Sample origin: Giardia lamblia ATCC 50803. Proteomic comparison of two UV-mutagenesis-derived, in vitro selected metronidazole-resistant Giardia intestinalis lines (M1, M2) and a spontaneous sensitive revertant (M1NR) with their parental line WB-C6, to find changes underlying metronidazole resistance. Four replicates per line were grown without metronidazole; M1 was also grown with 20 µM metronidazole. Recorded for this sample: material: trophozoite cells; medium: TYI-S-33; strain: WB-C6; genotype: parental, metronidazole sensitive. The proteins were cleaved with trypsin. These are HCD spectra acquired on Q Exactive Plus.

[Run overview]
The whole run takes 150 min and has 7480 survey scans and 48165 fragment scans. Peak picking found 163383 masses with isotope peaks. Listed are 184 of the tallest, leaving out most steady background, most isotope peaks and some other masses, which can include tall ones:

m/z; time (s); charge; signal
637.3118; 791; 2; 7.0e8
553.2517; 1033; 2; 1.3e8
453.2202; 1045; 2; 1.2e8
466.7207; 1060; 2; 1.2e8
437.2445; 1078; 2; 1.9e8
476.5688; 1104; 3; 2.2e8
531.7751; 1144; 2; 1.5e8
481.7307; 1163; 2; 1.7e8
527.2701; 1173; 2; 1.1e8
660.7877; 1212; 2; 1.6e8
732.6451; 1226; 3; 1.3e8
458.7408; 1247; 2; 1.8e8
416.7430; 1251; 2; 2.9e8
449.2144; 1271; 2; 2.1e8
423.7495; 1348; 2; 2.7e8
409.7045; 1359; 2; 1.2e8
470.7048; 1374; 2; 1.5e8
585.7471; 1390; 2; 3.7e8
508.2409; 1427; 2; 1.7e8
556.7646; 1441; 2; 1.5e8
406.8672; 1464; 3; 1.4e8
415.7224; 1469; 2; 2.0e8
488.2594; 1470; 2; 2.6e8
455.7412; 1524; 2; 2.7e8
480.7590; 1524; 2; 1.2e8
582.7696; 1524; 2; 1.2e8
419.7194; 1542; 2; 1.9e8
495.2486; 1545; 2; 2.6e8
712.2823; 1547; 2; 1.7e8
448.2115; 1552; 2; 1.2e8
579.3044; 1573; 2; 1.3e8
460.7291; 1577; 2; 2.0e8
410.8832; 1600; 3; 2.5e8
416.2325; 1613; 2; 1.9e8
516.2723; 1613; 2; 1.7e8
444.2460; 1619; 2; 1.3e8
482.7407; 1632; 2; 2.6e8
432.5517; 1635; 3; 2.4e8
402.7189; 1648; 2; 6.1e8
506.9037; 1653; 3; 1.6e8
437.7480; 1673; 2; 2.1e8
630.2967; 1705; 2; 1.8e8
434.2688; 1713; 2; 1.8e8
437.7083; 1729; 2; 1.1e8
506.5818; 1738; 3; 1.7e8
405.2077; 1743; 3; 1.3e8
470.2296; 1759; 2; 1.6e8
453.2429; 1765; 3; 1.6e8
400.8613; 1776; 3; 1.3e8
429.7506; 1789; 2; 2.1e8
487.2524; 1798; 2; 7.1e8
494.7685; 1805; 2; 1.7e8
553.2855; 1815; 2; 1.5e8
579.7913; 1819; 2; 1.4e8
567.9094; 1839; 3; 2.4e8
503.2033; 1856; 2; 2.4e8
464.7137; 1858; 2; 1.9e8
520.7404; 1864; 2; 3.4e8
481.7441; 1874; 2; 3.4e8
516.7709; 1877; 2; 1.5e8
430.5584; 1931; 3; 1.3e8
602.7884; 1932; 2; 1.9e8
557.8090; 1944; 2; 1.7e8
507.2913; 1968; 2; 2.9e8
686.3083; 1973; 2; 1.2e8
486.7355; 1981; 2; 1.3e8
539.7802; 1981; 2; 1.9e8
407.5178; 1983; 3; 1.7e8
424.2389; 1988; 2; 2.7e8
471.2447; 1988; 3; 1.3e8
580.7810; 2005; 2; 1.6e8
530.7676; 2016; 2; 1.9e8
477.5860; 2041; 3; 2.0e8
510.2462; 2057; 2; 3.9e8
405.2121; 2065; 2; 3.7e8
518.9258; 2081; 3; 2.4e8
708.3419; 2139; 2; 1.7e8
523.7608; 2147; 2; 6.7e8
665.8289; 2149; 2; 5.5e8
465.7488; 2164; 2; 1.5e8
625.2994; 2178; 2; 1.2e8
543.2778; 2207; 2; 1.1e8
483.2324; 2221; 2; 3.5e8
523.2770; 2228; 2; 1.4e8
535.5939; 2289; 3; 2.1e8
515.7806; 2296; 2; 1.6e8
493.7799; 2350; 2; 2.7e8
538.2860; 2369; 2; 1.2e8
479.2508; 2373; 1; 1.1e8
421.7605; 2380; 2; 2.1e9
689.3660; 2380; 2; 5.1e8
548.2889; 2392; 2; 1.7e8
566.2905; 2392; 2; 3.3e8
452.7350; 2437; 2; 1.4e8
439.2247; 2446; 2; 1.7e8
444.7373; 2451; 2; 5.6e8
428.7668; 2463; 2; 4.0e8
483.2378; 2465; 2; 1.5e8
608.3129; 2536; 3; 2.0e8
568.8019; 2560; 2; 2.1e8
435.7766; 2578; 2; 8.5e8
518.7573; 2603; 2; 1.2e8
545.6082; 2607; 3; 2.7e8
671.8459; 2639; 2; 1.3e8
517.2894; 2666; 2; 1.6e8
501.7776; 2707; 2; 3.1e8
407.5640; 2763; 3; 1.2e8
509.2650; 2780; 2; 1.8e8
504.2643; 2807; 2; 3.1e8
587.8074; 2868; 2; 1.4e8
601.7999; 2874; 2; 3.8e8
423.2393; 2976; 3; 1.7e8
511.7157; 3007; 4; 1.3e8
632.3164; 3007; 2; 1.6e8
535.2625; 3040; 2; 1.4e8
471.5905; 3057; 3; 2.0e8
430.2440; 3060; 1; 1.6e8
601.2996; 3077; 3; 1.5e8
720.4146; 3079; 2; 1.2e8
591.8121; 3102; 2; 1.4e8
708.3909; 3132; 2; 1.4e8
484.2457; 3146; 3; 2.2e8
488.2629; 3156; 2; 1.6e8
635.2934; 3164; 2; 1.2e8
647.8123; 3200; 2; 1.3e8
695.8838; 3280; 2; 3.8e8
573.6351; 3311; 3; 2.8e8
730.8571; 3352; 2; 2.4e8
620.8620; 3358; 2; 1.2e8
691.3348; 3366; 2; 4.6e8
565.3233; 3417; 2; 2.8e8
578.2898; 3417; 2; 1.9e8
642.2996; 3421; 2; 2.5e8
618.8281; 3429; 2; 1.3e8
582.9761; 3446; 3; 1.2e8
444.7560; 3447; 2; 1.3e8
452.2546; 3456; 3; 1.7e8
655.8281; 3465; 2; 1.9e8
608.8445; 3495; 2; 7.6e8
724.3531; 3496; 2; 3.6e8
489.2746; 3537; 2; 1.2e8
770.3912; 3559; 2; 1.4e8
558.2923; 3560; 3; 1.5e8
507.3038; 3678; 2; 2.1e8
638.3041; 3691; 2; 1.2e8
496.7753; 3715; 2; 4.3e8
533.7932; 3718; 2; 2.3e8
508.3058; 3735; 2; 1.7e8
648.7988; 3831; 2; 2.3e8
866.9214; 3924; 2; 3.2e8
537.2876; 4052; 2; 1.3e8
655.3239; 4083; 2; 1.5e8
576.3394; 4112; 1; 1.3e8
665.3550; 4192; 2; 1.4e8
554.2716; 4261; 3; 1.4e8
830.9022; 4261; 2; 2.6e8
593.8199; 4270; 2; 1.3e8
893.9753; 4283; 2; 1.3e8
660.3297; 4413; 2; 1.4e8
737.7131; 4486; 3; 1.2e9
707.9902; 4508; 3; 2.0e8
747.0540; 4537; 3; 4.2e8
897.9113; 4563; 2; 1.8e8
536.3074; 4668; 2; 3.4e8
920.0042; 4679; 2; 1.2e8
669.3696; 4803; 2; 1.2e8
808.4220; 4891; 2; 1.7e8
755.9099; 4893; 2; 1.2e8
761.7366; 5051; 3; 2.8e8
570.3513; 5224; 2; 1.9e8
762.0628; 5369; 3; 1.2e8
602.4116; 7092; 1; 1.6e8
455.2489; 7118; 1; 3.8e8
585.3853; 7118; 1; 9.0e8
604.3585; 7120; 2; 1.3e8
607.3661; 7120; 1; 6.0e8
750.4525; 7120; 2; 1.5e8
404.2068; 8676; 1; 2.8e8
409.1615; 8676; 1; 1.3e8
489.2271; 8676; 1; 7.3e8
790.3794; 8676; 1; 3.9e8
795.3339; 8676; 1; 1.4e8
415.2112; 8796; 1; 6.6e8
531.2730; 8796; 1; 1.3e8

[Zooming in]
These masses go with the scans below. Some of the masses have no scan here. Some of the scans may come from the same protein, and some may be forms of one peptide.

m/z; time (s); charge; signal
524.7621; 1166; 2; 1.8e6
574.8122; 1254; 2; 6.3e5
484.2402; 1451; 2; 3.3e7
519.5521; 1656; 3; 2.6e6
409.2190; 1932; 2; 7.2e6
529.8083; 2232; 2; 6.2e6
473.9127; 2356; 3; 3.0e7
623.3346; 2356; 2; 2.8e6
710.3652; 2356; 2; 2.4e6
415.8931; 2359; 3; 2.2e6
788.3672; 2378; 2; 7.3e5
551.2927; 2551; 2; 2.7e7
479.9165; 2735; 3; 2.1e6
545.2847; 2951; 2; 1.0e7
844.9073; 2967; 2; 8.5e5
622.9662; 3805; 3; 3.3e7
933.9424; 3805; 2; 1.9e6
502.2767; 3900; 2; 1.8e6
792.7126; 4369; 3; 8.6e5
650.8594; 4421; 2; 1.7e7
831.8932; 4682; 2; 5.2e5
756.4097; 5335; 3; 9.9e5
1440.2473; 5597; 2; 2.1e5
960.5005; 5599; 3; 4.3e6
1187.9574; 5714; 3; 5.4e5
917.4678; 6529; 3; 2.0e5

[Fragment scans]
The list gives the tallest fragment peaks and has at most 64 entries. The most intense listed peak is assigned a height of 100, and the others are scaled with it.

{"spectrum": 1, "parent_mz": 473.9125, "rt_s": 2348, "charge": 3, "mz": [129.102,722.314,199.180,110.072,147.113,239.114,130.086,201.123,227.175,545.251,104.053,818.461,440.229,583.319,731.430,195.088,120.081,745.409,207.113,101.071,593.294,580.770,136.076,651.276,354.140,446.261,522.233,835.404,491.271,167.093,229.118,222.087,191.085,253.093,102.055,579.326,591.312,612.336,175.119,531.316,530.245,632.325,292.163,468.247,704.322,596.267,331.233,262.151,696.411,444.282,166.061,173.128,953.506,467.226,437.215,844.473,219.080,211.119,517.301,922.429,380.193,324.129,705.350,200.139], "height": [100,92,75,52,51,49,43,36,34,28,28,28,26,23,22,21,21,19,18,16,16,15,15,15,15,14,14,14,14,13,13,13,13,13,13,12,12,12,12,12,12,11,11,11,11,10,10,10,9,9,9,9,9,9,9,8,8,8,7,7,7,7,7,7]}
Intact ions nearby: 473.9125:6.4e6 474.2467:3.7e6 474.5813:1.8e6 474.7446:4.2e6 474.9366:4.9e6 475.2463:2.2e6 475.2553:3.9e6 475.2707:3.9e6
Likeliest peptide: THDIEQLHDALK [firm, 99%]
Source protein: Uncharacterized protein (GL50803_0010167, A8B3P4)
Peak assignments: [(129.102, "y1-H2O"), (110.072, "imm. H"), (147.113, "y1"), (239.114, "b2"), (130.086, "y1-NH3"), (545.251, "b9^2"), (440.229, "y11^3"), (583.319, "y5"), (101.071, "imm. Q"), (580.770, "b10^2"), (354.140, "b3"), (446.261, "y4"), (102.055, "imm. E"), (591.312, "y10^2"), (292.163, "y5^2"), (468.247, "y8-H2O^2"), (596.267, "b5"), (331.233, "y3"), (953.506, "y8"), (467.226, "b4"), (437.215, "internal LHDA"), (211.119, "a2"), (324.129, "internal HDA")]

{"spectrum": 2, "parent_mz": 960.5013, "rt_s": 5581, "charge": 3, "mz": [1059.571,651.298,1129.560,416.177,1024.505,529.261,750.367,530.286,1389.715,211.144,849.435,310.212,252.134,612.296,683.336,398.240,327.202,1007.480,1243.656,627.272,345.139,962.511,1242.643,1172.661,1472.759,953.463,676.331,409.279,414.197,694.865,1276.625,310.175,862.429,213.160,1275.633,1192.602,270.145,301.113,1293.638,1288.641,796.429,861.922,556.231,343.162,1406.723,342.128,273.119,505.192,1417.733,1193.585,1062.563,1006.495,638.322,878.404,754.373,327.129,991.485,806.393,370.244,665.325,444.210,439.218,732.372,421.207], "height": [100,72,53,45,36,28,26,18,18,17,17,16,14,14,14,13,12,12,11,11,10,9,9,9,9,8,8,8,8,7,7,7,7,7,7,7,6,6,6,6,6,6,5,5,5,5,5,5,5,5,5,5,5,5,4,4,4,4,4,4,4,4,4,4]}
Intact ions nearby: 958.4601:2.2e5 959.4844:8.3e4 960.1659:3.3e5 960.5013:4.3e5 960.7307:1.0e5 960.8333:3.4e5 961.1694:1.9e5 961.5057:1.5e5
Likeliest peptide: LVNAPSDQQAPATIGGDALPLVVPDEYK as its M+1 isotope [firm, 99%]
Source protein: Uncharacterized protein (GL50803_0010167, A8B3P4)
Peak assignments: [(1059.571, "y9"), (651.298, "y5"), (1024.505, "b10"), (750.367, "y6"), (530.286, "y9^2"), (211.144, "internal LP"), (849.435, "y7"), (310.212, "internal PLV"), (252.134, "internal PAT-H2O"), (398.240, "b4"), (327.202, "b3"), (1007.480, "b10-NH3"), (627.272, "internal PSDQQA"), (962.511, "y8"), (1172.661, "y10"), (1472.759, "y14"), (953.463, "b9"), (409.279, "internal PLVV"), (310.175, "y2"), (213.160, "b2"), (1275.633, "b13-H2O"), (1192.602, "b12"), (270.145, "internal PAT"), (301.113, "internal GGDA"), (1293.638, "b13"), (556.231, "internal PSDQQ"), (343.162, "internal IGGD"), (1406.723, "b14"), (342.128, "internal PDE"), (505.192, "internal PDEY"), (1006.495, "b10-H2O"), (370.244, "a4"), (439.218, "y3"), (421.207, "y3-H2O")]

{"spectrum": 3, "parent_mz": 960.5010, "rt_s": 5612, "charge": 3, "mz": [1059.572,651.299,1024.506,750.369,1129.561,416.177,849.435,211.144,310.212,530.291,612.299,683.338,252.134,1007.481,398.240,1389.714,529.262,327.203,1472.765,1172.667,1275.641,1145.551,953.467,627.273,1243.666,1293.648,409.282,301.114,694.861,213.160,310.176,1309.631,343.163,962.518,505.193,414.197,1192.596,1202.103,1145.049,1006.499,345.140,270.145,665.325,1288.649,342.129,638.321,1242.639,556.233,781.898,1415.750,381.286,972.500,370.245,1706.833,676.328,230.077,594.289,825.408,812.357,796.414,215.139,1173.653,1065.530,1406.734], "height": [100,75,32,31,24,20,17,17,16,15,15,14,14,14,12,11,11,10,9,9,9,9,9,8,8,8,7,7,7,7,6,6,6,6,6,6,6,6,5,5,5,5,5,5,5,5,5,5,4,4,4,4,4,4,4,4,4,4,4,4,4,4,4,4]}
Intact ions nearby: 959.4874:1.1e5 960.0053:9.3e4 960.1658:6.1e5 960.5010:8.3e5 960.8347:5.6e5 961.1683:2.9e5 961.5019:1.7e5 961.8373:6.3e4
Likeliest peptide: LVNAPSDQQAPATIGGDALPLVVPDEYK as its M+1 isotope [firm, 99%]
Source protein: Uncharacterized protein (GL50803_0010167, A8B3P4)
Peak assignments: [(1059.572, "y9"), (651.299, "y5"), (1024.506, "b10"), (750.369, "y6"), (849.435, "y7"), (211.144, "internal LP"), (310.212, "internal PLV"), (530.291, "y9^2"), (252.134, "internal PAT-H2O"), (1007.481, "b10-NH3"), (398.240, "b4"), (327.203, "b3"), (1472.765, "y14"), (1172.667, "y10"), (1275.641, "b13-H2O"), (953.467, "b9"), (627.273, "internal PSDQQA"), (1293.648, "b13"), (409.282, "internal PLVV"), (301.114, "internal GGDA"), (213.160, "b2"), (310.176, "y2"), (343.163, "internal IGGD"), (962.518, "y8"), (505.193, "internal PDEY"), (1192.596, "b12"), (1006.499, "b10-H2O"), (270.145, "internal PAT"), (342.129, "internal PDE"), (556.233, "internal PSDQQ"), (1415.750, "y13"), (370.245, "a4"), (1706.833, "b18"), (230.077, "internal GGD"), (825.408, "b8"), (215.139, "internal TI"), (1406.734, "b14")]

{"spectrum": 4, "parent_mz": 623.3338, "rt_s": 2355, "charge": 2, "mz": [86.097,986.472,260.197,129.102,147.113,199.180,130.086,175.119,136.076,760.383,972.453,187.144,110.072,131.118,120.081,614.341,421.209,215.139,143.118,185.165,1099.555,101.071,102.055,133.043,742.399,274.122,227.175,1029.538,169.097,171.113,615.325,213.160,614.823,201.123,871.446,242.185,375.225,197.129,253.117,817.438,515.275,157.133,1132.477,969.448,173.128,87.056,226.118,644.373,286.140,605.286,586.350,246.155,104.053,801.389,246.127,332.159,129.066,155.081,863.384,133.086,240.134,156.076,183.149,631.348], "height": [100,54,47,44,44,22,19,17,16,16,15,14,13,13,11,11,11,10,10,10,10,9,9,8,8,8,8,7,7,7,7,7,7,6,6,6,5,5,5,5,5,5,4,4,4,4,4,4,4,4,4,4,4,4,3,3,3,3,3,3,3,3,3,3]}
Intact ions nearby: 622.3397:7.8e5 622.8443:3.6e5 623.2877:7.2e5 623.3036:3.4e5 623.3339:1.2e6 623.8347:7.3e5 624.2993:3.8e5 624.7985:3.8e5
Likeliest peptide: RLMNVQEDLK [firm, 99%]
Source protein: Uncharacterized protein (GL50803_0010167, A8B3P4)
Peak assignments: [(86.097, "imm. L/I"), (986.472, "b8"), (260.197, "y2"), (129.102, "y1-H2O"), (147.113, "y1"), (130.086, "y1-NH3"), (614.341, "b5"), (1099.555, "b9"), (101.071, "imm. Q"), (102.055, "imm. E"), (742.399, "b6"), (615.325, "parent-NH3^2 isotope"), (614.823, "parent-NH3^2"), (871.446, "b7"), (242.185, "y2-H2O"), (375.225, "y3"), (515.275, "b4"), (969.448, "b8-NH3"), (87.056, "imm. N"), (586.350, "a5"), (104.053, "imm. M")]

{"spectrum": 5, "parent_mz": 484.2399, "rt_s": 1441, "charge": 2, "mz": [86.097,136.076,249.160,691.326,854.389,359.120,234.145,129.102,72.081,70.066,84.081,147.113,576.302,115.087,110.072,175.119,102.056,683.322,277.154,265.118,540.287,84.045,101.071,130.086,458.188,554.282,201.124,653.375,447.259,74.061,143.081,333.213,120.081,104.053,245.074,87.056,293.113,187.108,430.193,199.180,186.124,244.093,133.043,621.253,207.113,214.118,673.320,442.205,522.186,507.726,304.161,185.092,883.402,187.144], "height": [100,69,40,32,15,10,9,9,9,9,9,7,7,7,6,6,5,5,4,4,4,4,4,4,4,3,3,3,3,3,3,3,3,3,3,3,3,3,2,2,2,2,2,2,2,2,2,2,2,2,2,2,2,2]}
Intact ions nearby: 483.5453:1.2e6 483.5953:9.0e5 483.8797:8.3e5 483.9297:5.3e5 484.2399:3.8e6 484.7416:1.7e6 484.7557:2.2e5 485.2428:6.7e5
Likeliest peptide: LYDENVSK [firm, 99%]
Source protein: Uncharacterized protein (GL50803_0010167, A8B3P4)
Peak assignments: [(86.097, "imm. L/I"), (136.076, "imm. Y"), (249.160, "a2"), (691.326, "y6"), (854.389, "y7"), (359.120, "internal DEN"), (234.145, "y2"), (129.102, "y1-H2O"), (72.081, "imm. V"), (84.081, "imm. K-NH3"), (147.113, "y1"), (576.302, "y5"), (102.056, "imm. E"), (277.154, "b2"), (84.045, "imm. E-H2O"), (130.086, "y1-NH3"), (458.188, "internal DENV"), (447.259, "y4"), (333.213, "y3"), (245.074, "internal DE"), (87.056, "imm. N"), (187.108, "internal VS"), (430.193, "internal ENVS"), (186.124, "internal NV-CO"), (244.093, "internal EN"), (214.118, "internal NV"), (673.320, "y6-H2O"), (522.186, "internal YDEN")]

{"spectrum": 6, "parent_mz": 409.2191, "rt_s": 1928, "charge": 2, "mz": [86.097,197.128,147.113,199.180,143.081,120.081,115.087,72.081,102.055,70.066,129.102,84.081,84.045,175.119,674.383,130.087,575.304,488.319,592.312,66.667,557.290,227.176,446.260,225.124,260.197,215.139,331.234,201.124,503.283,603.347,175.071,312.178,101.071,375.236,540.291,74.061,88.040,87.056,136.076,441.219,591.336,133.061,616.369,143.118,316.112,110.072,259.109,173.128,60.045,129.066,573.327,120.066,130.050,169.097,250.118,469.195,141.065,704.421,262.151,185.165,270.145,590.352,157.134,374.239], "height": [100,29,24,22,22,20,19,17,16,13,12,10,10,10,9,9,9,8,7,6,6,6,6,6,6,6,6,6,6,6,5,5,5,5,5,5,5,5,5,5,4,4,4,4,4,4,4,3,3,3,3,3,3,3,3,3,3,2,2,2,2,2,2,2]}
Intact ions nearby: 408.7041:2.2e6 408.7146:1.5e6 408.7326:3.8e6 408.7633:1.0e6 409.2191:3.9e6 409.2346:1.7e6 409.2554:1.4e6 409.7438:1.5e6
Likeliest peptide: ELEDAIK [firm, 99%]
Source protein: Uncharacterized protein (GL50803_0010167, A8B3P4)
Peak assignments: [(86.097, "imm. L/I"), (147.113, "y1"), (102.055, "a1"), (129.102, "y1-H2O"), (84.081, "imm. K-NH3"), (84.045, "imm. E-H2O"), (130.087, "y1-NH3"), (575.304, "y5"), (557.290, "y5-H2O"), (446.260, "y4"), (225.124, "b2-H2O"), (260.197, "y2"), (215.139, "a2"), (331.234, "y3"), (88.040, "imm. D"), (316.112, "internal EDA"), (469.195, "b4-H2O")]

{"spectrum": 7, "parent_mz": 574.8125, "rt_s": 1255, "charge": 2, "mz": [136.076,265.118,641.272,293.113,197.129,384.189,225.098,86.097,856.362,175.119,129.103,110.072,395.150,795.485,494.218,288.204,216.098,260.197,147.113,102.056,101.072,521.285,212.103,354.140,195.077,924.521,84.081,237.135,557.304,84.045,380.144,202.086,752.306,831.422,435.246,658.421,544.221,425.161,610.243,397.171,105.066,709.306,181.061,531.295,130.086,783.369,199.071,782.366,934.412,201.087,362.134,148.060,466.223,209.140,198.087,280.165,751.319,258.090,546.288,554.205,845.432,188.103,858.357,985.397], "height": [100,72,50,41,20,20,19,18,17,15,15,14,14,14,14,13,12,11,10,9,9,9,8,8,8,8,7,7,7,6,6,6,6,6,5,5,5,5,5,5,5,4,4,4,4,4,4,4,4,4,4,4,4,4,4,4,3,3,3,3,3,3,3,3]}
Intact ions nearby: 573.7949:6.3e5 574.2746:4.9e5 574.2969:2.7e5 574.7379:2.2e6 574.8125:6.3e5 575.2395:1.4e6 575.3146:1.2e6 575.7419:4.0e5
Likeliest peptide: SHEHALVSIR [firm, 99%]
Source protein: Uncharacterized protein (GL50803_0010167, A8B3P4)
Peak assignments: [(225.098, "b2"), (86.097, "imm. L/I"), (175.119, "y1"), (110.072, "imm. H"), (795.485, "y7"), (288.204, "y2"), (102.056, "imm. E"), (354.140, "b3"), (924.521, "y8"), (84.045, "imm. E-H2O"), (658.421, "y6"), (544.221, "b5-H2O"), (531.295, "y9^2")]

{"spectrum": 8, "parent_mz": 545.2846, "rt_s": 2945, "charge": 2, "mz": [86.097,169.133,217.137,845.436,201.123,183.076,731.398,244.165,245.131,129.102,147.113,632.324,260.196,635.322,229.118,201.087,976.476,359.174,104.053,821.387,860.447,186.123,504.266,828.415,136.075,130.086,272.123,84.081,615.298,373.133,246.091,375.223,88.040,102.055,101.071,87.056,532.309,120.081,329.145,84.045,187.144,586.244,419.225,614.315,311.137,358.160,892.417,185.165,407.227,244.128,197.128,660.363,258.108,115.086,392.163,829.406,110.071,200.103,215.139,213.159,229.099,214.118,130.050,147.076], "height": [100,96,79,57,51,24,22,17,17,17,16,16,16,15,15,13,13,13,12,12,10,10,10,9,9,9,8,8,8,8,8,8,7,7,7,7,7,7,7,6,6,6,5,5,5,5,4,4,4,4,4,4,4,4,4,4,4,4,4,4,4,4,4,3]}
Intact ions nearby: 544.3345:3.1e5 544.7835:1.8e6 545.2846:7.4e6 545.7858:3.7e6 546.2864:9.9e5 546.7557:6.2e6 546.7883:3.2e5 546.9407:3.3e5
Relative to scan 4, the neutral mass is about 156.10 Da lighter. Shared peaks include that scan's y1, y2 and y3. Moved by the same mass: that scan's b4 to 359.174 (b3 here).
Likeliest peptide: LMNVQEDLK [firm, 99%]
Source protein: Uncharacterized protein (GL50803_0010167, A8B3P4)
Peak assignments: [(86.097, "imm. L/I"), (217.137, "a2"), (845.436, "y7"), (201.123, "internal DL-CO"), (731.398, "y6"), (245.131, "b2"), (129.102, "y1-H2O"), (147.113, "y1"), (632.324, "y5"), (260.196, "y2"), (229.118, "internal DL"), (976.476, "y8"), (359.174, "b3"), (104.053, "imm. M"), (186.123, "internal NV-CO"), (504.266, "y4"), (828.415, "y7-NH3"), (130.086, "y1-NH3"), (84.081, "imm. K-NH3"), (615.298, "y5-NH3"), (373.133, "internal QED"), (246.091, "internal MN"), (375.223, "y3"), (88.040, "imm. D"), (102.055, "imm. E"), (101.071, "imm. Q"), (87.056, "imm. N"), (84.045, "imm. E-H2O"), (614.315, "y5-H2O"), (358.160, "internal EDL"), (258.108, "internal QE"), (214.118, "internal NV")]

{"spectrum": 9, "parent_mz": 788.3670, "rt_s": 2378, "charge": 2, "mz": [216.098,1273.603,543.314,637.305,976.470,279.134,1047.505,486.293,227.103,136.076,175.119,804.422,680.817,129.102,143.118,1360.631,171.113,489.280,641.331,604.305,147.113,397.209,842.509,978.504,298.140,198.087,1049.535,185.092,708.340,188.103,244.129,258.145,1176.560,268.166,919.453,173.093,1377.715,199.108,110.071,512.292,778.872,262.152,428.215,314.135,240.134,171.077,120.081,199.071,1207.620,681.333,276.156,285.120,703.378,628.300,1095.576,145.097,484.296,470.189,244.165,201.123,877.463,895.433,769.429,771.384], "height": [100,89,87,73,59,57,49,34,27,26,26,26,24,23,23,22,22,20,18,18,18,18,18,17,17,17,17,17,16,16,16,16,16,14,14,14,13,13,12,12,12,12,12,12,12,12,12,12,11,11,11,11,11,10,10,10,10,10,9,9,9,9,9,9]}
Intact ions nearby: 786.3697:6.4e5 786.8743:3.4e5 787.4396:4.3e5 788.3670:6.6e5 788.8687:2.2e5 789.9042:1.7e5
Likeliest peptide: NTSPEAGDTVDNLSR [firm, 99%]
Source protein: Uncharacterized protein (GL50803_0010167, A8B3P4)
Peak assignments: [(216.098, "b2"), (1273.603, "y12"), (637.305, "y12^2"), (976.470, "y9"), (1047.505, "y10"), (227.103, "internal PE"), (175.119, "y1"), (804.422, "y7"), (680.817, "y13^2"), (1360.631, "y13"), (489.280, "y4"), (604.305, "y5"), (298.140, "internal PEA"), (198.087, "b2-H2O"), (185.092, "internal SP"), (188.103, "a2"), (1176.560, "y11"), (919.453, "y8"), (199.108, "internal PE-CO"), (262.152, "y2"), (314.135, "internal SPE"), (199.071, "b2-NH3"), (285.120, "b3-H2O"), (703.378, "y6"), (628.300, "y12-H2O^2"), (470.189, "internal PEAGD"), (201.123, "internal TV")]

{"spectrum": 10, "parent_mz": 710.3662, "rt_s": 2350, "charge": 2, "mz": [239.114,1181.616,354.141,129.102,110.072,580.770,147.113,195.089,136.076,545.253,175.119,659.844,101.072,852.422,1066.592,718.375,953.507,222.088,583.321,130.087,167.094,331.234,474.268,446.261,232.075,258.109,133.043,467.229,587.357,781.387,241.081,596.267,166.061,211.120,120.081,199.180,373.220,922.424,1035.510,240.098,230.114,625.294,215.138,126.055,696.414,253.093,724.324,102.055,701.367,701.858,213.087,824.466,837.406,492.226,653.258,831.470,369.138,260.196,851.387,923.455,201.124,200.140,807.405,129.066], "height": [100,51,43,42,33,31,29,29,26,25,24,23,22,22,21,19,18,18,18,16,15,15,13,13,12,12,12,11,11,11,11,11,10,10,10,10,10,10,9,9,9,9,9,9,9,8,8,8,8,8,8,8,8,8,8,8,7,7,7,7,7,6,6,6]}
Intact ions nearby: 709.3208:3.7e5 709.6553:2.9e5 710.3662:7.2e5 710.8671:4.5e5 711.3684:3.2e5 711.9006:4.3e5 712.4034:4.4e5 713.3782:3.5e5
The same neutral mass as scan 1, in a different charge state and at about the same time. Shared peaks include that scan's b5, b9^2, b10^2, y1, y3, y4, y5 and y8.
Likeliest peptide: THDIEQLHDALK [firm, 99%]
Source protein: Uncharacterized protein (GL50803_0010167, A8B3P4)
Peak assignments: [(239.114, "b2"), (1181.616, "y10"), (354.141, "b3"), (129.102, "y1-H2O"), (110.072, "imm. H"), (580.770, "b10^2"), (147.113, "y1"), (545.253, "b9^2"), (659.844, "y11^2"), (101.072, "imm. Q"), (1066.592, "y9"), (953.507, "y8"), (583.321, "y5"), (130.087, "y1-NH3"), (331.234, "y3"), (446.261, "y4"), (258.109, "internal EQ"), (467.229, "b4"), (596.267, "b5"), (211.120, "a2"), (240.098, "internal EQ-H2O"), (230.114, "internal EQ-CO"), (253.093, "internal HD"), (724.324, "b6"), (102.055, "imm. E"), (701.367, "parent-H2O^2"), (701.858, "parent-NH3^2"), (824.466, "y7"), (837.406, "b7"), (260.196, "y2")]

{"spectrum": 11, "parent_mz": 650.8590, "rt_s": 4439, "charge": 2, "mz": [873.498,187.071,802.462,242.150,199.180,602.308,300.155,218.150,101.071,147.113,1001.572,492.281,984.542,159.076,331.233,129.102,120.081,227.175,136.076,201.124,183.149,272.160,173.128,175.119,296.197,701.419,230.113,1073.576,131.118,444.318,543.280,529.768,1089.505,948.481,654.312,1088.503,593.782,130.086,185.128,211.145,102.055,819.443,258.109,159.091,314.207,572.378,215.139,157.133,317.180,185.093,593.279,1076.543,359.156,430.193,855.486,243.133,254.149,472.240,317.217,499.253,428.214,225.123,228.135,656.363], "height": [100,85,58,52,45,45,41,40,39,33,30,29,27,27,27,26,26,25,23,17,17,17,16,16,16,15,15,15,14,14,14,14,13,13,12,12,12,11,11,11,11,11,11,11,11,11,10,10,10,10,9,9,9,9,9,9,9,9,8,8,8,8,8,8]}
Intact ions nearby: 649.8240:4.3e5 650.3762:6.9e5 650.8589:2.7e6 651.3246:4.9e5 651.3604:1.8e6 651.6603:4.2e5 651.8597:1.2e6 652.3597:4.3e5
Likeliest peptide: DALQATEQIIAK [firm, 99%]
Source protein: Uncharacterized protein (GL50803_0010167, A8B3P4)
Peak assignments: [(873.498, "y8"), (187.071, "b2"), (802.462, "y7"), (242.150, "internal LQ"), (199.180, "internal II-CO"), (300.155, "b3"), (218.150, "y2"), (101.071, "imm. Q"), (147.113, "y1"), (1001.572, "y9"), (492.281, "y9-H2O^2"), (984.542, "y9-NH3"), (159.076, "a2"), (331.233, "y3"), (129.102, "y1-H2O"), (227.175, "internal II"), (201.124, "y2-NH3"), (272.160, "a3"), (701.419, "y6"), (230.113, "internal EQ-CO"), (444.318, "y4"), (130.086, "y1-NH3"), (185.128, "internal AL"), (102.055, "imm. E"), (258.109, "internal EQ"), (314.207, "y3-NH3"), (572.378, "y5"), (157.133, "internal AL-CO"), (359.156, "internal TEQ"), (430.193, "internal QATE"), (855.486, "y8-H2O"), (472.240, "internal TEQI"), (499.253, "b5"), (428.214, "b4")]

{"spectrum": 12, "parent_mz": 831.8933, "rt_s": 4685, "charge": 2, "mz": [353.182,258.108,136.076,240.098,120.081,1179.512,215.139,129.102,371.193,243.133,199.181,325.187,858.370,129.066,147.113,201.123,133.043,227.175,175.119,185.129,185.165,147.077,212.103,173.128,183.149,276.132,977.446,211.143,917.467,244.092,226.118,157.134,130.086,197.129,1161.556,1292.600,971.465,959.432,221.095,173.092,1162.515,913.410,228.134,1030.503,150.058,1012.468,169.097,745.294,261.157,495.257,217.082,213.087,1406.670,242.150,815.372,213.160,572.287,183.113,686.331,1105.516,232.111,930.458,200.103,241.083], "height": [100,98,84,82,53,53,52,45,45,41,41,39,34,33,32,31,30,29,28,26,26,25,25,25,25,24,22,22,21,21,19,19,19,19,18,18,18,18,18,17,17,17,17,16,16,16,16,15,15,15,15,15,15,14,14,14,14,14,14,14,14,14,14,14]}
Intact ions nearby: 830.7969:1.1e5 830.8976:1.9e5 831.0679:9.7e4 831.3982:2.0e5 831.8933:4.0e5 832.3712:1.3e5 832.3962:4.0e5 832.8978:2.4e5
Likeliest peptide: EQLLSNYENHLTAM [firm, 99%]
Source protein: Uncharacterized protein (GL50803_0010167, A8B3P4)
Peak assignments: [(353.182, "b3-H2O"), (258.108, "b2"), (136.076, "imm. Y"), (240.098, "b2-H2O"), (1179.512, "y10"), (371.193, "b3"), (1292.600, "y11"), (221.095, "y2"), (150.058, "y1"), (815.372, "y7"), (572.287, "y5"), (686.331, "y6"), (241.083, "b2-NH3")]

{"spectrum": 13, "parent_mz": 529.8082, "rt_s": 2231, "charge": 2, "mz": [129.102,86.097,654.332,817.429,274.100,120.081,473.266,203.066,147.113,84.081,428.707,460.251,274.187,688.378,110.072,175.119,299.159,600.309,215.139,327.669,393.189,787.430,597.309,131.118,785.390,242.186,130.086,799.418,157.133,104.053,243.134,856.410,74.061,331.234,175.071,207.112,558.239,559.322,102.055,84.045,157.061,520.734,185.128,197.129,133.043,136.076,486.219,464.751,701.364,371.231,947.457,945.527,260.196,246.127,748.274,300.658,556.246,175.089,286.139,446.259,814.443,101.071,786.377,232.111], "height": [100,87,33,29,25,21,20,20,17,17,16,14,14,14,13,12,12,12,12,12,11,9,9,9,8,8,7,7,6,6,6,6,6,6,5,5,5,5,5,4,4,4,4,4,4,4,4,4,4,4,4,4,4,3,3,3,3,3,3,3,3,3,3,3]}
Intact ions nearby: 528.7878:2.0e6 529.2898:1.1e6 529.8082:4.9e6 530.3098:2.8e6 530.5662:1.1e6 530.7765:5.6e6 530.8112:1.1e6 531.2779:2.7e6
Against scan 6, the neutral mass is about 241.18 Da heavier. The peaks in common include that scan's y1, y2, y3 and y4.
Likeliest peptide: IKELEDAIK [firm, 99%]
Source protein: Uncharacterized protein (GL50803_0010167, A8B3P4)
Peak assignments: [(129.102, "y1-H2O"), (86.097, "imm. L/I"), (817.429, "y7"), (473.266, "y8^2"), (147.113, "y1"), (84.081, "imm. K-NH3"), (242.186, "b2"), (130.086, "y1-NH3"), (799.418, "b7"), (331.234, "y3"), (102.055, "imm. E"), (84.045, "imm. E-H2O"), (464.751, "y8-NH3^2"), (371.231, "b3"), (945.527, "y8"), (260.196, "y2"), (446.259, "y4")]
Likely also present: IC[+57.0215]VEGINQK, charge 2, m/z 530.78; its peaks: y5 559.322, b7 786.377, y7 787.430, y8 947.457

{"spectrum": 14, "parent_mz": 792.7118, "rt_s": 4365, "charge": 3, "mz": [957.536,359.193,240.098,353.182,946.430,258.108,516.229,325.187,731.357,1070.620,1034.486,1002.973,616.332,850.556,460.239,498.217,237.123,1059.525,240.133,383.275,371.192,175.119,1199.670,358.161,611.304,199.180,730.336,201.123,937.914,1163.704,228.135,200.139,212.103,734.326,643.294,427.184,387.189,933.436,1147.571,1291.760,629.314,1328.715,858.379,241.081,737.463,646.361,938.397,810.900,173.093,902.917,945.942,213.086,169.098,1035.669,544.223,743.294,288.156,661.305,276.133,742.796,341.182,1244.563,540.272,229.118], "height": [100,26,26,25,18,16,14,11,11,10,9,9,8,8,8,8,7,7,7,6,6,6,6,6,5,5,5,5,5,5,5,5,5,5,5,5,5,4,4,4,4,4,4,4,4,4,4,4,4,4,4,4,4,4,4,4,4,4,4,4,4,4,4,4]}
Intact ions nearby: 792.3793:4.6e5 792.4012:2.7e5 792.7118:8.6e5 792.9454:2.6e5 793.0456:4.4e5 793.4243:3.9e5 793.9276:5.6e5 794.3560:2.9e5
Likeliest peptide: EQLLSNYENHLTAMN[+0.9840]GVTPDK as its M+1 isotope [good, 90%]
Source protein: Uncharacterized protein (GL50803_0010167, A8B3P4)
Peak assignments: [(359.193, "y3"), (240.098, "b2-H2O"), (353.182, "b3-H2O"), (946.430, "y17^2"), (258.108, "b2"), (731.357, "y7"), (1034.486, "y10"), (1002.973, "y18^2"), (616.332, "y6"), (460.239, "y4"), (1059.525, "y19^2"), (371.192, "b3"), (937.914, "y17-NH3^2"), (933.436, "y9"), (1147.571, "y11"), (241.081, "b2-NH3"), (902.917, "y16^2"), (341.182, "y3-H2O")]

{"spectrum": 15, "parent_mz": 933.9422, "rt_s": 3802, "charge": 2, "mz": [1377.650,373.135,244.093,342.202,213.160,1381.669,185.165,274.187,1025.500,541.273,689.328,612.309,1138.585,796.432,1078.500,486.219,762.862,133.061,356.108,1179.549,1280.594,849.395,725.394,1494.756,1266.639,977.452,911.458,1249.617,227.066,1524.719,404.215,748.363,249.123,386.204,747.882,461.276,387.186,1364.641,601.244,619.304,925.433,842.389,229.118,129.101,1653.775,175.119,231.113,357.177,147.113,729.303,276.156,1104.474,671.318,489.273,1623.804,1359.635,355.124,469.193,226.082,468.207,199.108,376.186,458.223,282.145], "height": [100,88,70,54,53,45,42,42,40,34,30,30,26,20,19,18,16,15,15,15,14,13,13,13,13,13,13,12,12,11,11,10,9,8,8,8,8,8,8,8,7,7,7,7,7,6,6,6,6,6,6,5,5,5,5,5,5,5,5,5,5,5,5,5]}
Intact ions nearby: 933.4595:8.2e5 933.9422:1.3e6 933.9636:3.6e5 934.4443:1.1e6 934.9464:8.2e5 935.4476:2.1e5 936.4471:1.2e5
Likeliest peptide: DQEIDQLNDALAHQEK [firm, 99%]
Source protein: Uncharacterized protein (GL50803_0010167, A8B3P4)
Peak assignments: [(373.135, "b3"), (244.093, "b2"), (1381.669, "y12"), (1025.500, "y9"), (541.273, "y4"), (612.309, "y5"), (1138.585, "y10"), (796.432, "y7"), (486.219, "b4"), (356.108, "b3-NH3"), (725.394, "y6"), (1494.756, "y13"), (1266.639, "y11"), (911.458, "y8"), (1249.617, "y11-NH3"), (227.066, "b2-NH3"), (404.215, "y3"), (386.204, "y3-H2O"), (747.882, "y13^2"), (387.186, "y3-NH3"), (1364.641, "y12-NH3"), (601.244, "b5"), (925.433, "parent-NH3^2"), (842.389, "b7"), (229.118, "internal ID"), (129.101, "y1-H2O"), (357.177, "internal IDQ"), (147.113, "y1"), (729.303, "b6"), (276.156, "y2"), (1623.804, "y14"), (355.124, "b3-H2O"), (469.193, "b4-NH3"), (226.082, "b2-H2O"), (468.207, "b4-H2O"), (458.223, "a4")]
Likely also present: LVEFPTTTQTETEDVR, charge 2, m/z 933.46; its peaks: y1 175.119, b2 213.160, y2 274.187, b3 342.202, b4 489.273, y5 619.304, y7 849.395, y8 977.452, y9 1078.500, y10 1179.549, y11 1280.594, y12 1377.650, y13 1524.719

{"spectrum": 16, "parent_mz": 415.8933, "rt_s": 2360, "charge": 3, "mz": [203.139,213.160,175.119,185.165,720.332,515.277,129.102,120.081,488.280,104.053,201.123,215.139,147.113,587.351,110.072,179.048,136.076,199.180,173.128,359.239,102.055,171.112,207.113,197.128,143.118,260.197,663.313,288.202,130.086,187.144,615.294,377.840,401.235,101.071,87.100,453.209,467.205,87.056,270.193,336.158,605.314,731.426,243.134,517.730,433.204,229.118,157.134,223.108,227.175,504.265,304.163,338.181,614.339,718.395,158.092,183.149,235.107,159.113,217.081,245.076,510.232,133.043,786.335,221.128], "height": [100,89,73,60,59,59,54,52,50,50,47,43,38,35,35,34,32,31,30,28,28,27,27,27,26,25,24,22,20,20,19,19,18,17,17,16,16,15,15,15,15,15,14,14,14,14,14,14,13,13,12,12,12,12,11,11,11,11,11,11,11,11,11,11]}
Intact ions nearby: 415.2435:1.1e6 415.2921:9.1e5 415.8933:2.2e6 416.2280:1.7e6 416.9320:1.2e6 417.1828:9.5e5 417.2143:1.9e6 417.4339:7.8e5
Same neutral mass as scan 4, in a different charge state and at about the same time. Shared peaks include scan 4's b4, b5, y1 and y2.
Likeliest peptide: RLMNVQEDLK [firm, 99%]
Source protein: Uncharacterized protein (GL50803_0010167, A8B3P4)
Peak assignments: [(515.277, "b4"), (129.102, "y1-H2O"), (104.053, "imm. M"), (201.123, "b3^2"), (147.113, "y1"), (102.055, "imm. E"), (260.197, "y2"), (130.086, "y1-NH3"), (615.294, "y5-NH3"), (401.235, "b3"), (101.071, "imm. Q"), (87.056, "imm. N"), (270.193, "b2"), (504.265, "y4"), (614.339, "b5")]

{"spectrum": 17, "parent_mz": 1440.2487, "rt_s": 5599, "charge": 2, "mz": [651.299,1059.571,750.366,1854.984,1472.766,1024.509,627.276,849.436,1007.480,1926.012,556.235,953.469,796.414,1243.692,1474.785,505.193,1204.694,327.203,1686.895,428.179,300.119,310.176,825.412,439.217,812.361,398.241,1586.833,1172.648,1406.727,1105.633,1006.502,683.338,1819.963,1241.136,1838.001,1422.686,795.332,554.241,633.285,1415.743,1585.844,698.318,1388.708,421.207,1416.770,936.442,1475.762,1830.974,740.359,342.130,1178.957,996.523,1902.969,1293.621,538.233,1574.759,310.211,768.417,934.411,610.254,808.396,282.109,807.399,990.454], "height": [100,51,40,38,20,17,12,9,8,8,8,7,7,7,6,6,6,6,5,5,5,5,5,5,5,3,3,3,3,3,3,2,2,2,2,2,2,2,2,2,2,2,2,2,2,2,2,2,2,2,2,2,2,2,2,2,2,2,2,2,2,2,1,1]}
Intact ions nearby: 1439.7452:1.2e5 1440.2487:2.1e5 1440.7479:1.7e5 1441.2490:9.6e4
Likeliest peptide: LVNAPSDQQAPATIGGDALPLVVPDEYK as its M+1 isotope [firm, 99%]
Source protein: Uncharacterized protein (GL50803_0010167, A8B3P4)
Peak assignments: [(651.299, "y5"), (1059.571, "y9"), (750.366, "y6"), (1854.984, "y18"), (1472.766, "y14"), (1024.509, "b10"), (627.276, "internal PSDQQA"), (849.436, "y7"), (1007.480, "b10-NH3"), (1926.012, "y19"), (556.235, "internal PSDQQ"), (953.469, "b9"), (1243.692, "y11"), (505.193, "internal PDEY"), (327.203, "b3"), (1686.895, "y16"), (428.179, "internal PSDQ"), (300.119, "internal PSD"), (310.176, "y2"), (825.412, "b8"), (439.217, "y3"), (398.241, "b4"), (1172.648, "y10"), (1406.727, "b14"), (1006.502, "b10-H2O"), (1241.136, "y24^2"), (554.241, "y4"), (633.285, "y5-H2O"), (1415.743, "y13"), (1585.844, "y15"), (1388.708, "b14-H2O"), (421.207, "y3-H2O"), (936.442, "b9-NH3"), (342.130, "internal PDE"), (310.211, "internal PLV"), (808.396, "b8-H2O isotope"), (282.109, "internal PSD-H2O"), (807.399, "b8-H2O")]

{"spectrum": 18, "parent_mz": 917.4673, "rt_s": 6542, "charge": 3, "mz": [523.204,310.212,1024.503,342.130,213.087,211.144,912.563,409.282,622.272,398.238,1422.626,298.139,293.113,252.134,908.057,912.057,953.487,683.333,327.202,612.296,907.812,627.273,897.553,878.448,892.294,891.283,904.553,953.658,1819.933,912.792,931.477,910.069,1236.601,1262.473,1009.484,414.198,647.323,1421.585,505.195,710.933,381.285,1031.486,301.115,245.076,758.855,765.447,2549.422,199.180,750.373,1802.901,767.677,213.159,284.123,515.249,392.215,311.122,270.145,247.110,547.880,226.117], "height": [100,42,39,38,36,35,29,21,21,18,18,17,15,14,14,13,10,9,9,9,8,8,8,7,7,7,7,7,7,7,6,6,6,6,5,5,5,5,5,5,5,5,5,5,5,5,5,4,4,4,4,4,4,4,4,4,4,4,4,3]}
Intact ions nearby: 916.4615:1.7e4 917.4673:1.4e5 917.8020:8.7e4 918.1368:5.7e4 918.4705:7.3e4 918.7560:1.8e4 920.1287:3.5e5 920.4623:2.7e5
Likeliest peptide: LVNAPSDQQAPATIGGDALPLVVPDEY [good, 90%]
Source protein: Uncharacterized protein (GL50803_0010167, A8B3P4)
Peak assignments: [(523.204, "y4"), (310.212, "internal PLV"), (1024.503, "b10"), (342.130, "internal PDE"), (409.282, "internal PLVV"), (622.272, "y5"), (398.238, "b4"), (293.113, "y2-H2O"), (252.134, "internal PAT-H2O"), (327.202, "b3"), (627.273, "internal PSDQQA"), (1819.933, "b19"), (931.477, "y8"), (505.195, "y4-H2O"), (301.115, "internal GGDA"), (1802.901, "b19-NH3"), (213.159, "b2"), (311.122, "y2"), (270.145, "internal PAT")]

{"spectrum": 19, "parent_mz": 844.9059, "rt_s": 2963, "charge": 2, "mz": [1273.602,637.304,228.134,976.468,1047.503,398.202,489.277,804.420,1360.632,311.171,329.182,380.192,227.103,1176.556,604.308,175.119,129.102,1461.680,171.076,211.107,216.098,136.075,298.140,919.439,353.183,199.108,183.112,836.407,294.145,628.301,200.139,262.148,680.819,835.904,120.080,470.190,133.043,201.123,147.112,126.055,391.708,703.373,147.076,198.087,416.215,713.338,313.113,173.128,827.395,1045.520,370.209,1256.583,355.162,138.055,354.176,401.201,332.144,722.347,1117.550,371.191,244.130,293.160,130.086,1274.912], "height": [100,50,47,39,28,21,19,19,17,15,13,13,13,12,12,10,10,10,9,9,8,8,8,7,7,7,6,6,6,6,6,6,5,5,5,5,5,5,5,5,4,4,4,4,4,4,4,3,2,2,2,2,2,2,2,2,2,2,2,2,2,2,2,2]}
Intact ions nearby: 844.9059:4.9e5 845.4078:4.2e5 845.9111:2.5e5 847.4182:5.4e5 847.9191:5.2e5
Compared with scan 9, this peptide measures about 113.08 Da heavier. Recurring here: that scan's y8, y9, y10, y11, y12, y12^2, y13 and y13^2. Moved by the same mass: scan 9's b2 to 329.182 (b3 here).
Likeliest peptide: LNTSPEAGDTVDNLSR [firm, 99%]
Source protein: Uncharacterized protein (GL50803_0010167, A8B3P4)
Peak assignments: [(1273.602, "y12"), (637.304, "y12^2"), (228.134, "b2"), (976.468, "y9"), (1047.503, "y10"), (398.202, "b4-H2O"), (489.277, "y4"), (804.420, "y7"), (1360.632, "y13"), (311.171, "b3-H2O"), (329.182, "b3"), (227.103, "internal PE"), (1176.556, "y11"), (604.308, "y5"), (175.119, "y1"), (1461.680, "y14"), (211.107, "b2-NH3"), (216.098, "internal NT"), (298.140, "internal PEA"), (919.439, "y8"), (199.108, "internal PE-CO"), (183.112, "internal TV-H2O"), (836.407, "parent-H2O^2 isotope"), (628.301, "y12-H2O^2"), (200.139, "a2"), (262.148, "y2"), (680.819, "y13^2"), (835.904, "parent-H2O^2"), (470.190, "internal PEAGD"), (201.123, "internal TV"), (703.373, "y6"), (198.087, "internal NT-H2O"), (416.215, "b4"), (173.128, "internal TV-CO"), (1256.583, "y12-NH3"), (355.162, "internal PEAG")]

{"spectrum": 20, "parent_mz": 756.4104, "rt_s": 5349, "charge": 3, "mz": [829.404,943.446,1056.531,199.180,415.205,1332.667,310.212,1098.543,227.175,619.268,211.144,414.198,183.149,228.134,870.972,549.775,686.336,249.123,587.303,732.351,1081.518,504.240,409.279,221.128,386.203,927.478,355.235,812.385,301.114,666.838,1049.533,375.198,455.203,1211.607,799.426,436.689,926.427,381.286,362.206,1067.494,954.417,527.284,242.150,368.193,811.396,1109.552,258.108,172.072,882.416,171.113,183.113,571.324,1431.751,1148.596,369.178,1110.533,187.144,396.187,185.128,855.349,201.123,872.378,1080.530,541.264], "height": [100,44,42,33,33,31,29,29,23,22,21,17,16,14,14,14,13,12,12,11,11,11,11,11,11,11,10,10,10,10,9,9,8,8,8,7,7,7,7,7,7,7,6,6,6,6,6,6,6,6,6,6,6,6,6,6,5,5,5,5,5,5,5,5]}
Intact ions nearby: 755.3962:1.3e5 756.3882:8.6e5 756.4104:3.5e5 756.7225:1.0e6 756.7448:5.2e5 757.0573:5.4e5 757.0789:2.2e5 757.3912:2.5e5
Likeliest peptide: IGGDALPLVVPDEYKIPDEVK [good, 90%]
Source protein: Uncharacterized protein (GL50803_0010167, A8B3P4)
Peak assignments: [(1332.667, "y11"), (414.198, "b5"), (228.134, "b3"), (870.972, "y15^2"), (587.303, "y5"), (386.203, "a5"), (666.838, "y11^2"), (527.284, "b6"), (171.113, "b2"), (396.187, "b5-H2O")]
Likely also present: LLQKSDLQNGILNPLDENGGK, charge 3, m/z 756.07; its peaks: b2 227.175, b3 355.235, y4 375.198, y5 504.240, y6 619.268, y7 732.351, y8 829.404, y9 943.446, y10 1056.531

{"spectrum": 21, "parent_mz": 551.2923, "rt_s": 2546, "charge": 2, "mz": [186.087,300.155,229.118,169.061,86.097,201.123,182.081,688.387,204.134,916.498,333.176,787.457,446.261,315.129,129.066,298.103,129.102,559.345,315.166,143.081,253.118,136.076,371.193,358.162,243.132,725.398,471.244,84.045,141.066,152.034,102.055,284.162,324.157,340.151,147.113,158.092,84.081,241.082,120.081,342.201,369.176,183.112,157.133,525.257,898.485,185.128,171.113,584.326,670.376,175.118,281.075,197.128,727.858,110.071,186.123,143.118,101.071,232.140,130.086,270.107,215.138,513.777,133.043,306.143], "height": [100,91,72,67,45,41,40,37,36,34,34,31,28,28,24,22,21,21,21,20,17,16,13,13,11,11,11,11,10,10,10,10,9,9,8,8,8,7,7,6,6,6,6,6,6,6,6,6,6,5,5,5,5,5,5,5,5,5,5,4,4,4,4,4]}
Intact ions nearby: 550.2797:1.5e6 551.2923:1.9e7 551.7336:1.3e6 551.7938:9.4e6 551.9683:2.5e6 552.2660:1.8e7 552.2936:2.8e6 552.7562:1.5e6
Likeliest peptide: GQEVEIIEGK [firm, 99%]
Source protein: Uncharacterized protein (GL50803_0010167, A8B3P4)
Peak assignments: [(186.087, "b2"), (300.155, "internal IEG"), (229.118, "internal EV"), (169.061, "b2-NH3"), (86.097, "imm. L/I"), (201.123, "internal EV-CO"), (688.387, "y6"), (204.134, "y2"), (916.498, "y8"), (333.176, "y3"), (787.457, "y7"), (446.261, "y4"), (315.129, "b3"), (298.103, "b3-NH3"), (129.102, "y1-H2O"), (559.345, "y5"), (315.166, "y3-H2O"), (358.162, "internal EVE"), (243.132, "internal EI"), (471.244, "internal EVEI"), (84.045, "imm. E-H2O"), (102.055, "imm. E"), (340.151, "internal EVE-H2O"), (147.113, "y1"), (158.092, "a2"), (84.081, "imm. K-NH3"), (342.201, "internal VEI"), (898.485, "y8-H2O"), (670.376, "y6-H2O"), (186.123, "y2-H2O"), (101.071, "imm. Q"), (130.086, "y1-NH3"), (215.138, "internal EI-CO"), (513.777, "y9-H2O^2")]

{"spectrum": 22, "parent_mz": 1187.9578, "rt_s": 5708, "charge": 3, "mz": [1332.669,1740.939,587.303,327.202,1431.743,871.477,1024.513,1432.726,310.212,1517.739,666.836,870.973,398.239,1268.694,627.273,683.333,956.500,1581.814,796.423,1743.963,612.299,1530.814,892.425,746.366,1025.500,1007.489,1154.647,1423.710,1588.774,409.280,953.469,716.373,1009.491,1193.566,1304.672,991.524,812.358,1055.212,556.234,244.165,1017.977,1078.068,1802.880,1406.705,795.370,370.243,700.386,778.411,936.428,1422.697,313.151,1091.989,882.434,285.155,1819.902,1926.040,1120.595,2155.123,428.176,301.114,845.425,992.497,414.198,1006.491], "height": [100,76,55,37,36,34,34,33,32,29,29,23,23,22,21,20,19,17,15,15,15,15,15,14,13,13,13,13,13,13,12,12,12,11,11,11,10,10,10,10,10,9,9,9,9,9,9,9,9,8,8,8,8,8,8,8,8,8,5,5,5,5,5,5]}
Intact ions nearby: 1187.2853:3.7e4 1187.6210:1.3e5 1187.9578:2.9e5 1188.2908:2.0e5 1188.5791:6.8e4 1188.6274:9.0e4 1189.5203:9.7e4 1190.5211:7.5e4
Likeliest peptide: LVNAPSDQQAPATIGGDALPLVVPDEYKIPDEVK as its M+2 isotope [good, 90%]
Source protein: Uncharacterized protein (GL50803_0010167, A8B3P4)
Peak assignments: [(1332.669, "y11"), (1740.939, "y15"), (587.303, "y5"), (327.202, "b3"), (1431.743, "y12"), (871.477, "y15^2 isotope"), (1024.513, "b10"), (310.212, "internal PLV"), (666.836, "y11^2"), (870.973, "y15^2"), (398.239, "b4"), (1268.694, "y24^2"), (627.273, "internal PSDQQA"), (1581.814, "y30^2"), (1530.814, "y13"), (746.366, "internal PDEYKI"), (1007.489, "b10-NH3"), (409.280, "internal PLVV"), (953.469, "b9"), (716.373, "y12^2"), (556.234, "internal PSDQQ"), (1802.880, "b19-NH3"), (370.243, "a4"), (700.386, "y6"), (285.155, "internal VNA"), (1819.902, "b19"), (1120.595, "y9"), (428.176, "internal PSDQ"), (301.114, "internal GGDA"), (1006.491, "b10-H2O")]

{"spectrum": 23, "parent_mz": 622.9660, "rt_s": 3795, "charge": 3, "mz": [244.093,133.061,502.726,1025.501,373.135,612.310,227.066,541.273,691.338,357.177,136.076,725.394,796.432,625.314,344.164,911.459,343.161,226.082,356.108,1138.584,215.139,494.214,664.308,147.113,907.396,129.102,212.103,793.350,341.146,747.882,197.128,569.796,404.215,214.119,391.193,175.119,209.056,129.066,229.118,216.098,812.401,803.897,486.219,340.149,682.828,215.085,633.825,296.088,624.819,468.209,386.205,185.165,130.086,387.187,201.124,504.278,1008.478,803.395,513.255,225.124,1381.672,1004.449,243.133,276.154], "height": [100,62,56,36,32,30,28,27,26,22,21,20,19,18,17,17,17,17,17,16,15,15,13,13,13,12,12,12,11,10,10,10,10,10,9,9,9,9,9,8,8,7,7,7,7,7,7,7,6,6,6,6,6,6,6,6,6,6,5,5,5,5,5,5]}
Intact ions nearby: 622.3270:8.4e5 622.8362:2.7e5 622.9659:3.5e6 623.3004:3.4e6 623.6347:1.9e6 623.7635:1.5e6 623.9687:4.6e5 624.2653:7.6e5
Same neutral mass as scan 15, at another charge and at about the same time. The peaks in common include that scan's y5, y6, y7, y8, y9, y10, y12 and y13^2.
Likeliest peptide: DQEIDQLNDALAHQEK [firm, 99%]
Source protein: Uncharacterized protein (GL50803_0010167, A8B3P4)
Peak assignments: [(244.093, "b2"), (1025.501, "y9"), (373.135, "b3"), (612.310, "y5"), (227.066, "b2-NH3"), (541.273, "y4"), (691.338, "y12^2"), (357.177, "internal IDQ"), (725.394, "y6"), (796.432, "y7"), (625.314, "y11-NH3^2"), (911.459, "y8"), (343.161, "internal LND"), (226.082, "b2-H2O"), (356.108, "b3-NH3"), (1138.584, "y10"), (215.139, "internal EI-CO"), (147.113, "y1"), (129.102, "y1-H2O"), (747.882, "y13^2"), (569.796, "y10^2"), (404.215, "y3"), (229.118, "internal ID"), (216.098, "a2"), (812.401, "y14^2"), (803.897, "y14-H2O^2 isotope"), (486.219, "b4"), (682.828, "y12-NH3^2"), (633.825, "y11^2"), (624.819, "y11-H2O^2"), (468.209, "b4-H2O"), (386.205, "y3-H2O"), (130.086, "y1-NH3"), (387.187, "y3-NH3"), (201.124, "internal ID-CO"), (1008.478, "y9-NH3"), (803.395, "y14-H2O^2"), (513.255, "y9^2"), (225.124, "internal EI-H2O"), (1381.672, "y12"), (243.133, "internal EI"), (276.154, "y2")]

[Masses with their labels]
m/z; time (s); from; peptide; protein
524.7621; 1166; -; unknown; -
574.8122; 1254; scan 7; SHEHALVSIR; Uncharacterized protein (A8B3P4)
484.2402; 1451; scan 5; LYDENVSK; Uncharacterized protein (A8B3P4)
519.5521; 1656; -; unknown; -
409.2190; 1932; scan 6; ELEDAIK; Uncharacterized protein (A8B3P4)
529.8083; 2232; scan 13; IKELEDAIK; Uncharacterized protein (A8B3P4)
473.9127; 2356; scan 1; THDIEQLHDALK; Uncharacterized protein (A8B3P4)
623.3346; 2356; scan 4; RLMNVQEDLK; Uncharacterized protein (A8B3P4)
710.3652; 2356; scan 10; THDIEQLHDALK; Uncharacterized protein (A8B3P4)
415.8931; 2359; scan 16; RLMNVQEDLK; Uncharacterized protein (A8B3P4)
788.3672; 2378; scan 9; NTSPEAGDTVDNLSR; Uncharacterized protein (A8B3P4)
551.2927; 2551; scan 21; GQEVEIIEGK; Uncharacterized protein (A8B3P4)
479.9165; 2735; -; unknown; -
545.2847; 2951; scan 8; LMNVQEDLK; Uncharacterized protein (A8B3P4)
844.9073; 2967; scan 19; LNTSPEAGDTVDNLSR; Uncharacterized protein (A8B3P4)
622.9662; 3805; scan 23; DQEIDQLNDALAHQEK; Uncharacterized protein (A8B3P4)
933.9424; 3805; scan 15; DQEIDQLNDALAHQEK; Uncharacterized protein (A8B3P4)
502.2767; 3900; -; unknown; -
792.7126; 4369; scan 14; EQLLSNYENHLTAMN[+0.9840]GVTPDK as its M+1 isotope; Uncharacterized protein (A8B3P4)
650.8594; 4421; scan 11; DALQATEQIIAK; Uncharacterized protein (A8B3P4)
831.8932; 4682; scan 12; EQLLSNYENHLTAM; Uncharacterized protein (A8B3P4)
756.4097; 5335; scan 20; IGGDALPLVVPDEYKIPDEVK; Uncharacterized protein (A8B3P4)
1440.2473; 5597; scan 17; LVNAPSDQQAPATIGGDALPLVVPDEYK as its M+1 isotope; Uncharacterized protein (A8B3P4)
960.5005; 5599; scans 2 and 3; LVNAPSDQQAPATIGGDALPLVVPDEYK as its M+1 isotope; Uncharacterized protein (A8B3P4)
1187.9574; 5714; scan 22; LVNAPSDQQAPATIGGDALPLVVPDEYKIPDEVK as its M+2 isotope; Uncharacterized protein (A8B3P4)
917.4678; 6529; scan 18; LVNAPSDQQAPATIGGDALPLVVPDEY; Uncharacterized protein (A8B3P4)

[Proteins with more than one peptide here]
- Scans 1, 2, 3, 4, 5, 6, 7, 8, 9, 10, 11, 12, 13, 14, 15, 16, 17, 18, 19, 20, 21, 22 and 23: 18 peptides of Uncharacterized protein (GL50803_0010167, A8B3P4). These scans cover residues 452-477, 480-500, 528-537, 541-549, 598-631, 641-682 and 689-704 of its 1190 residues.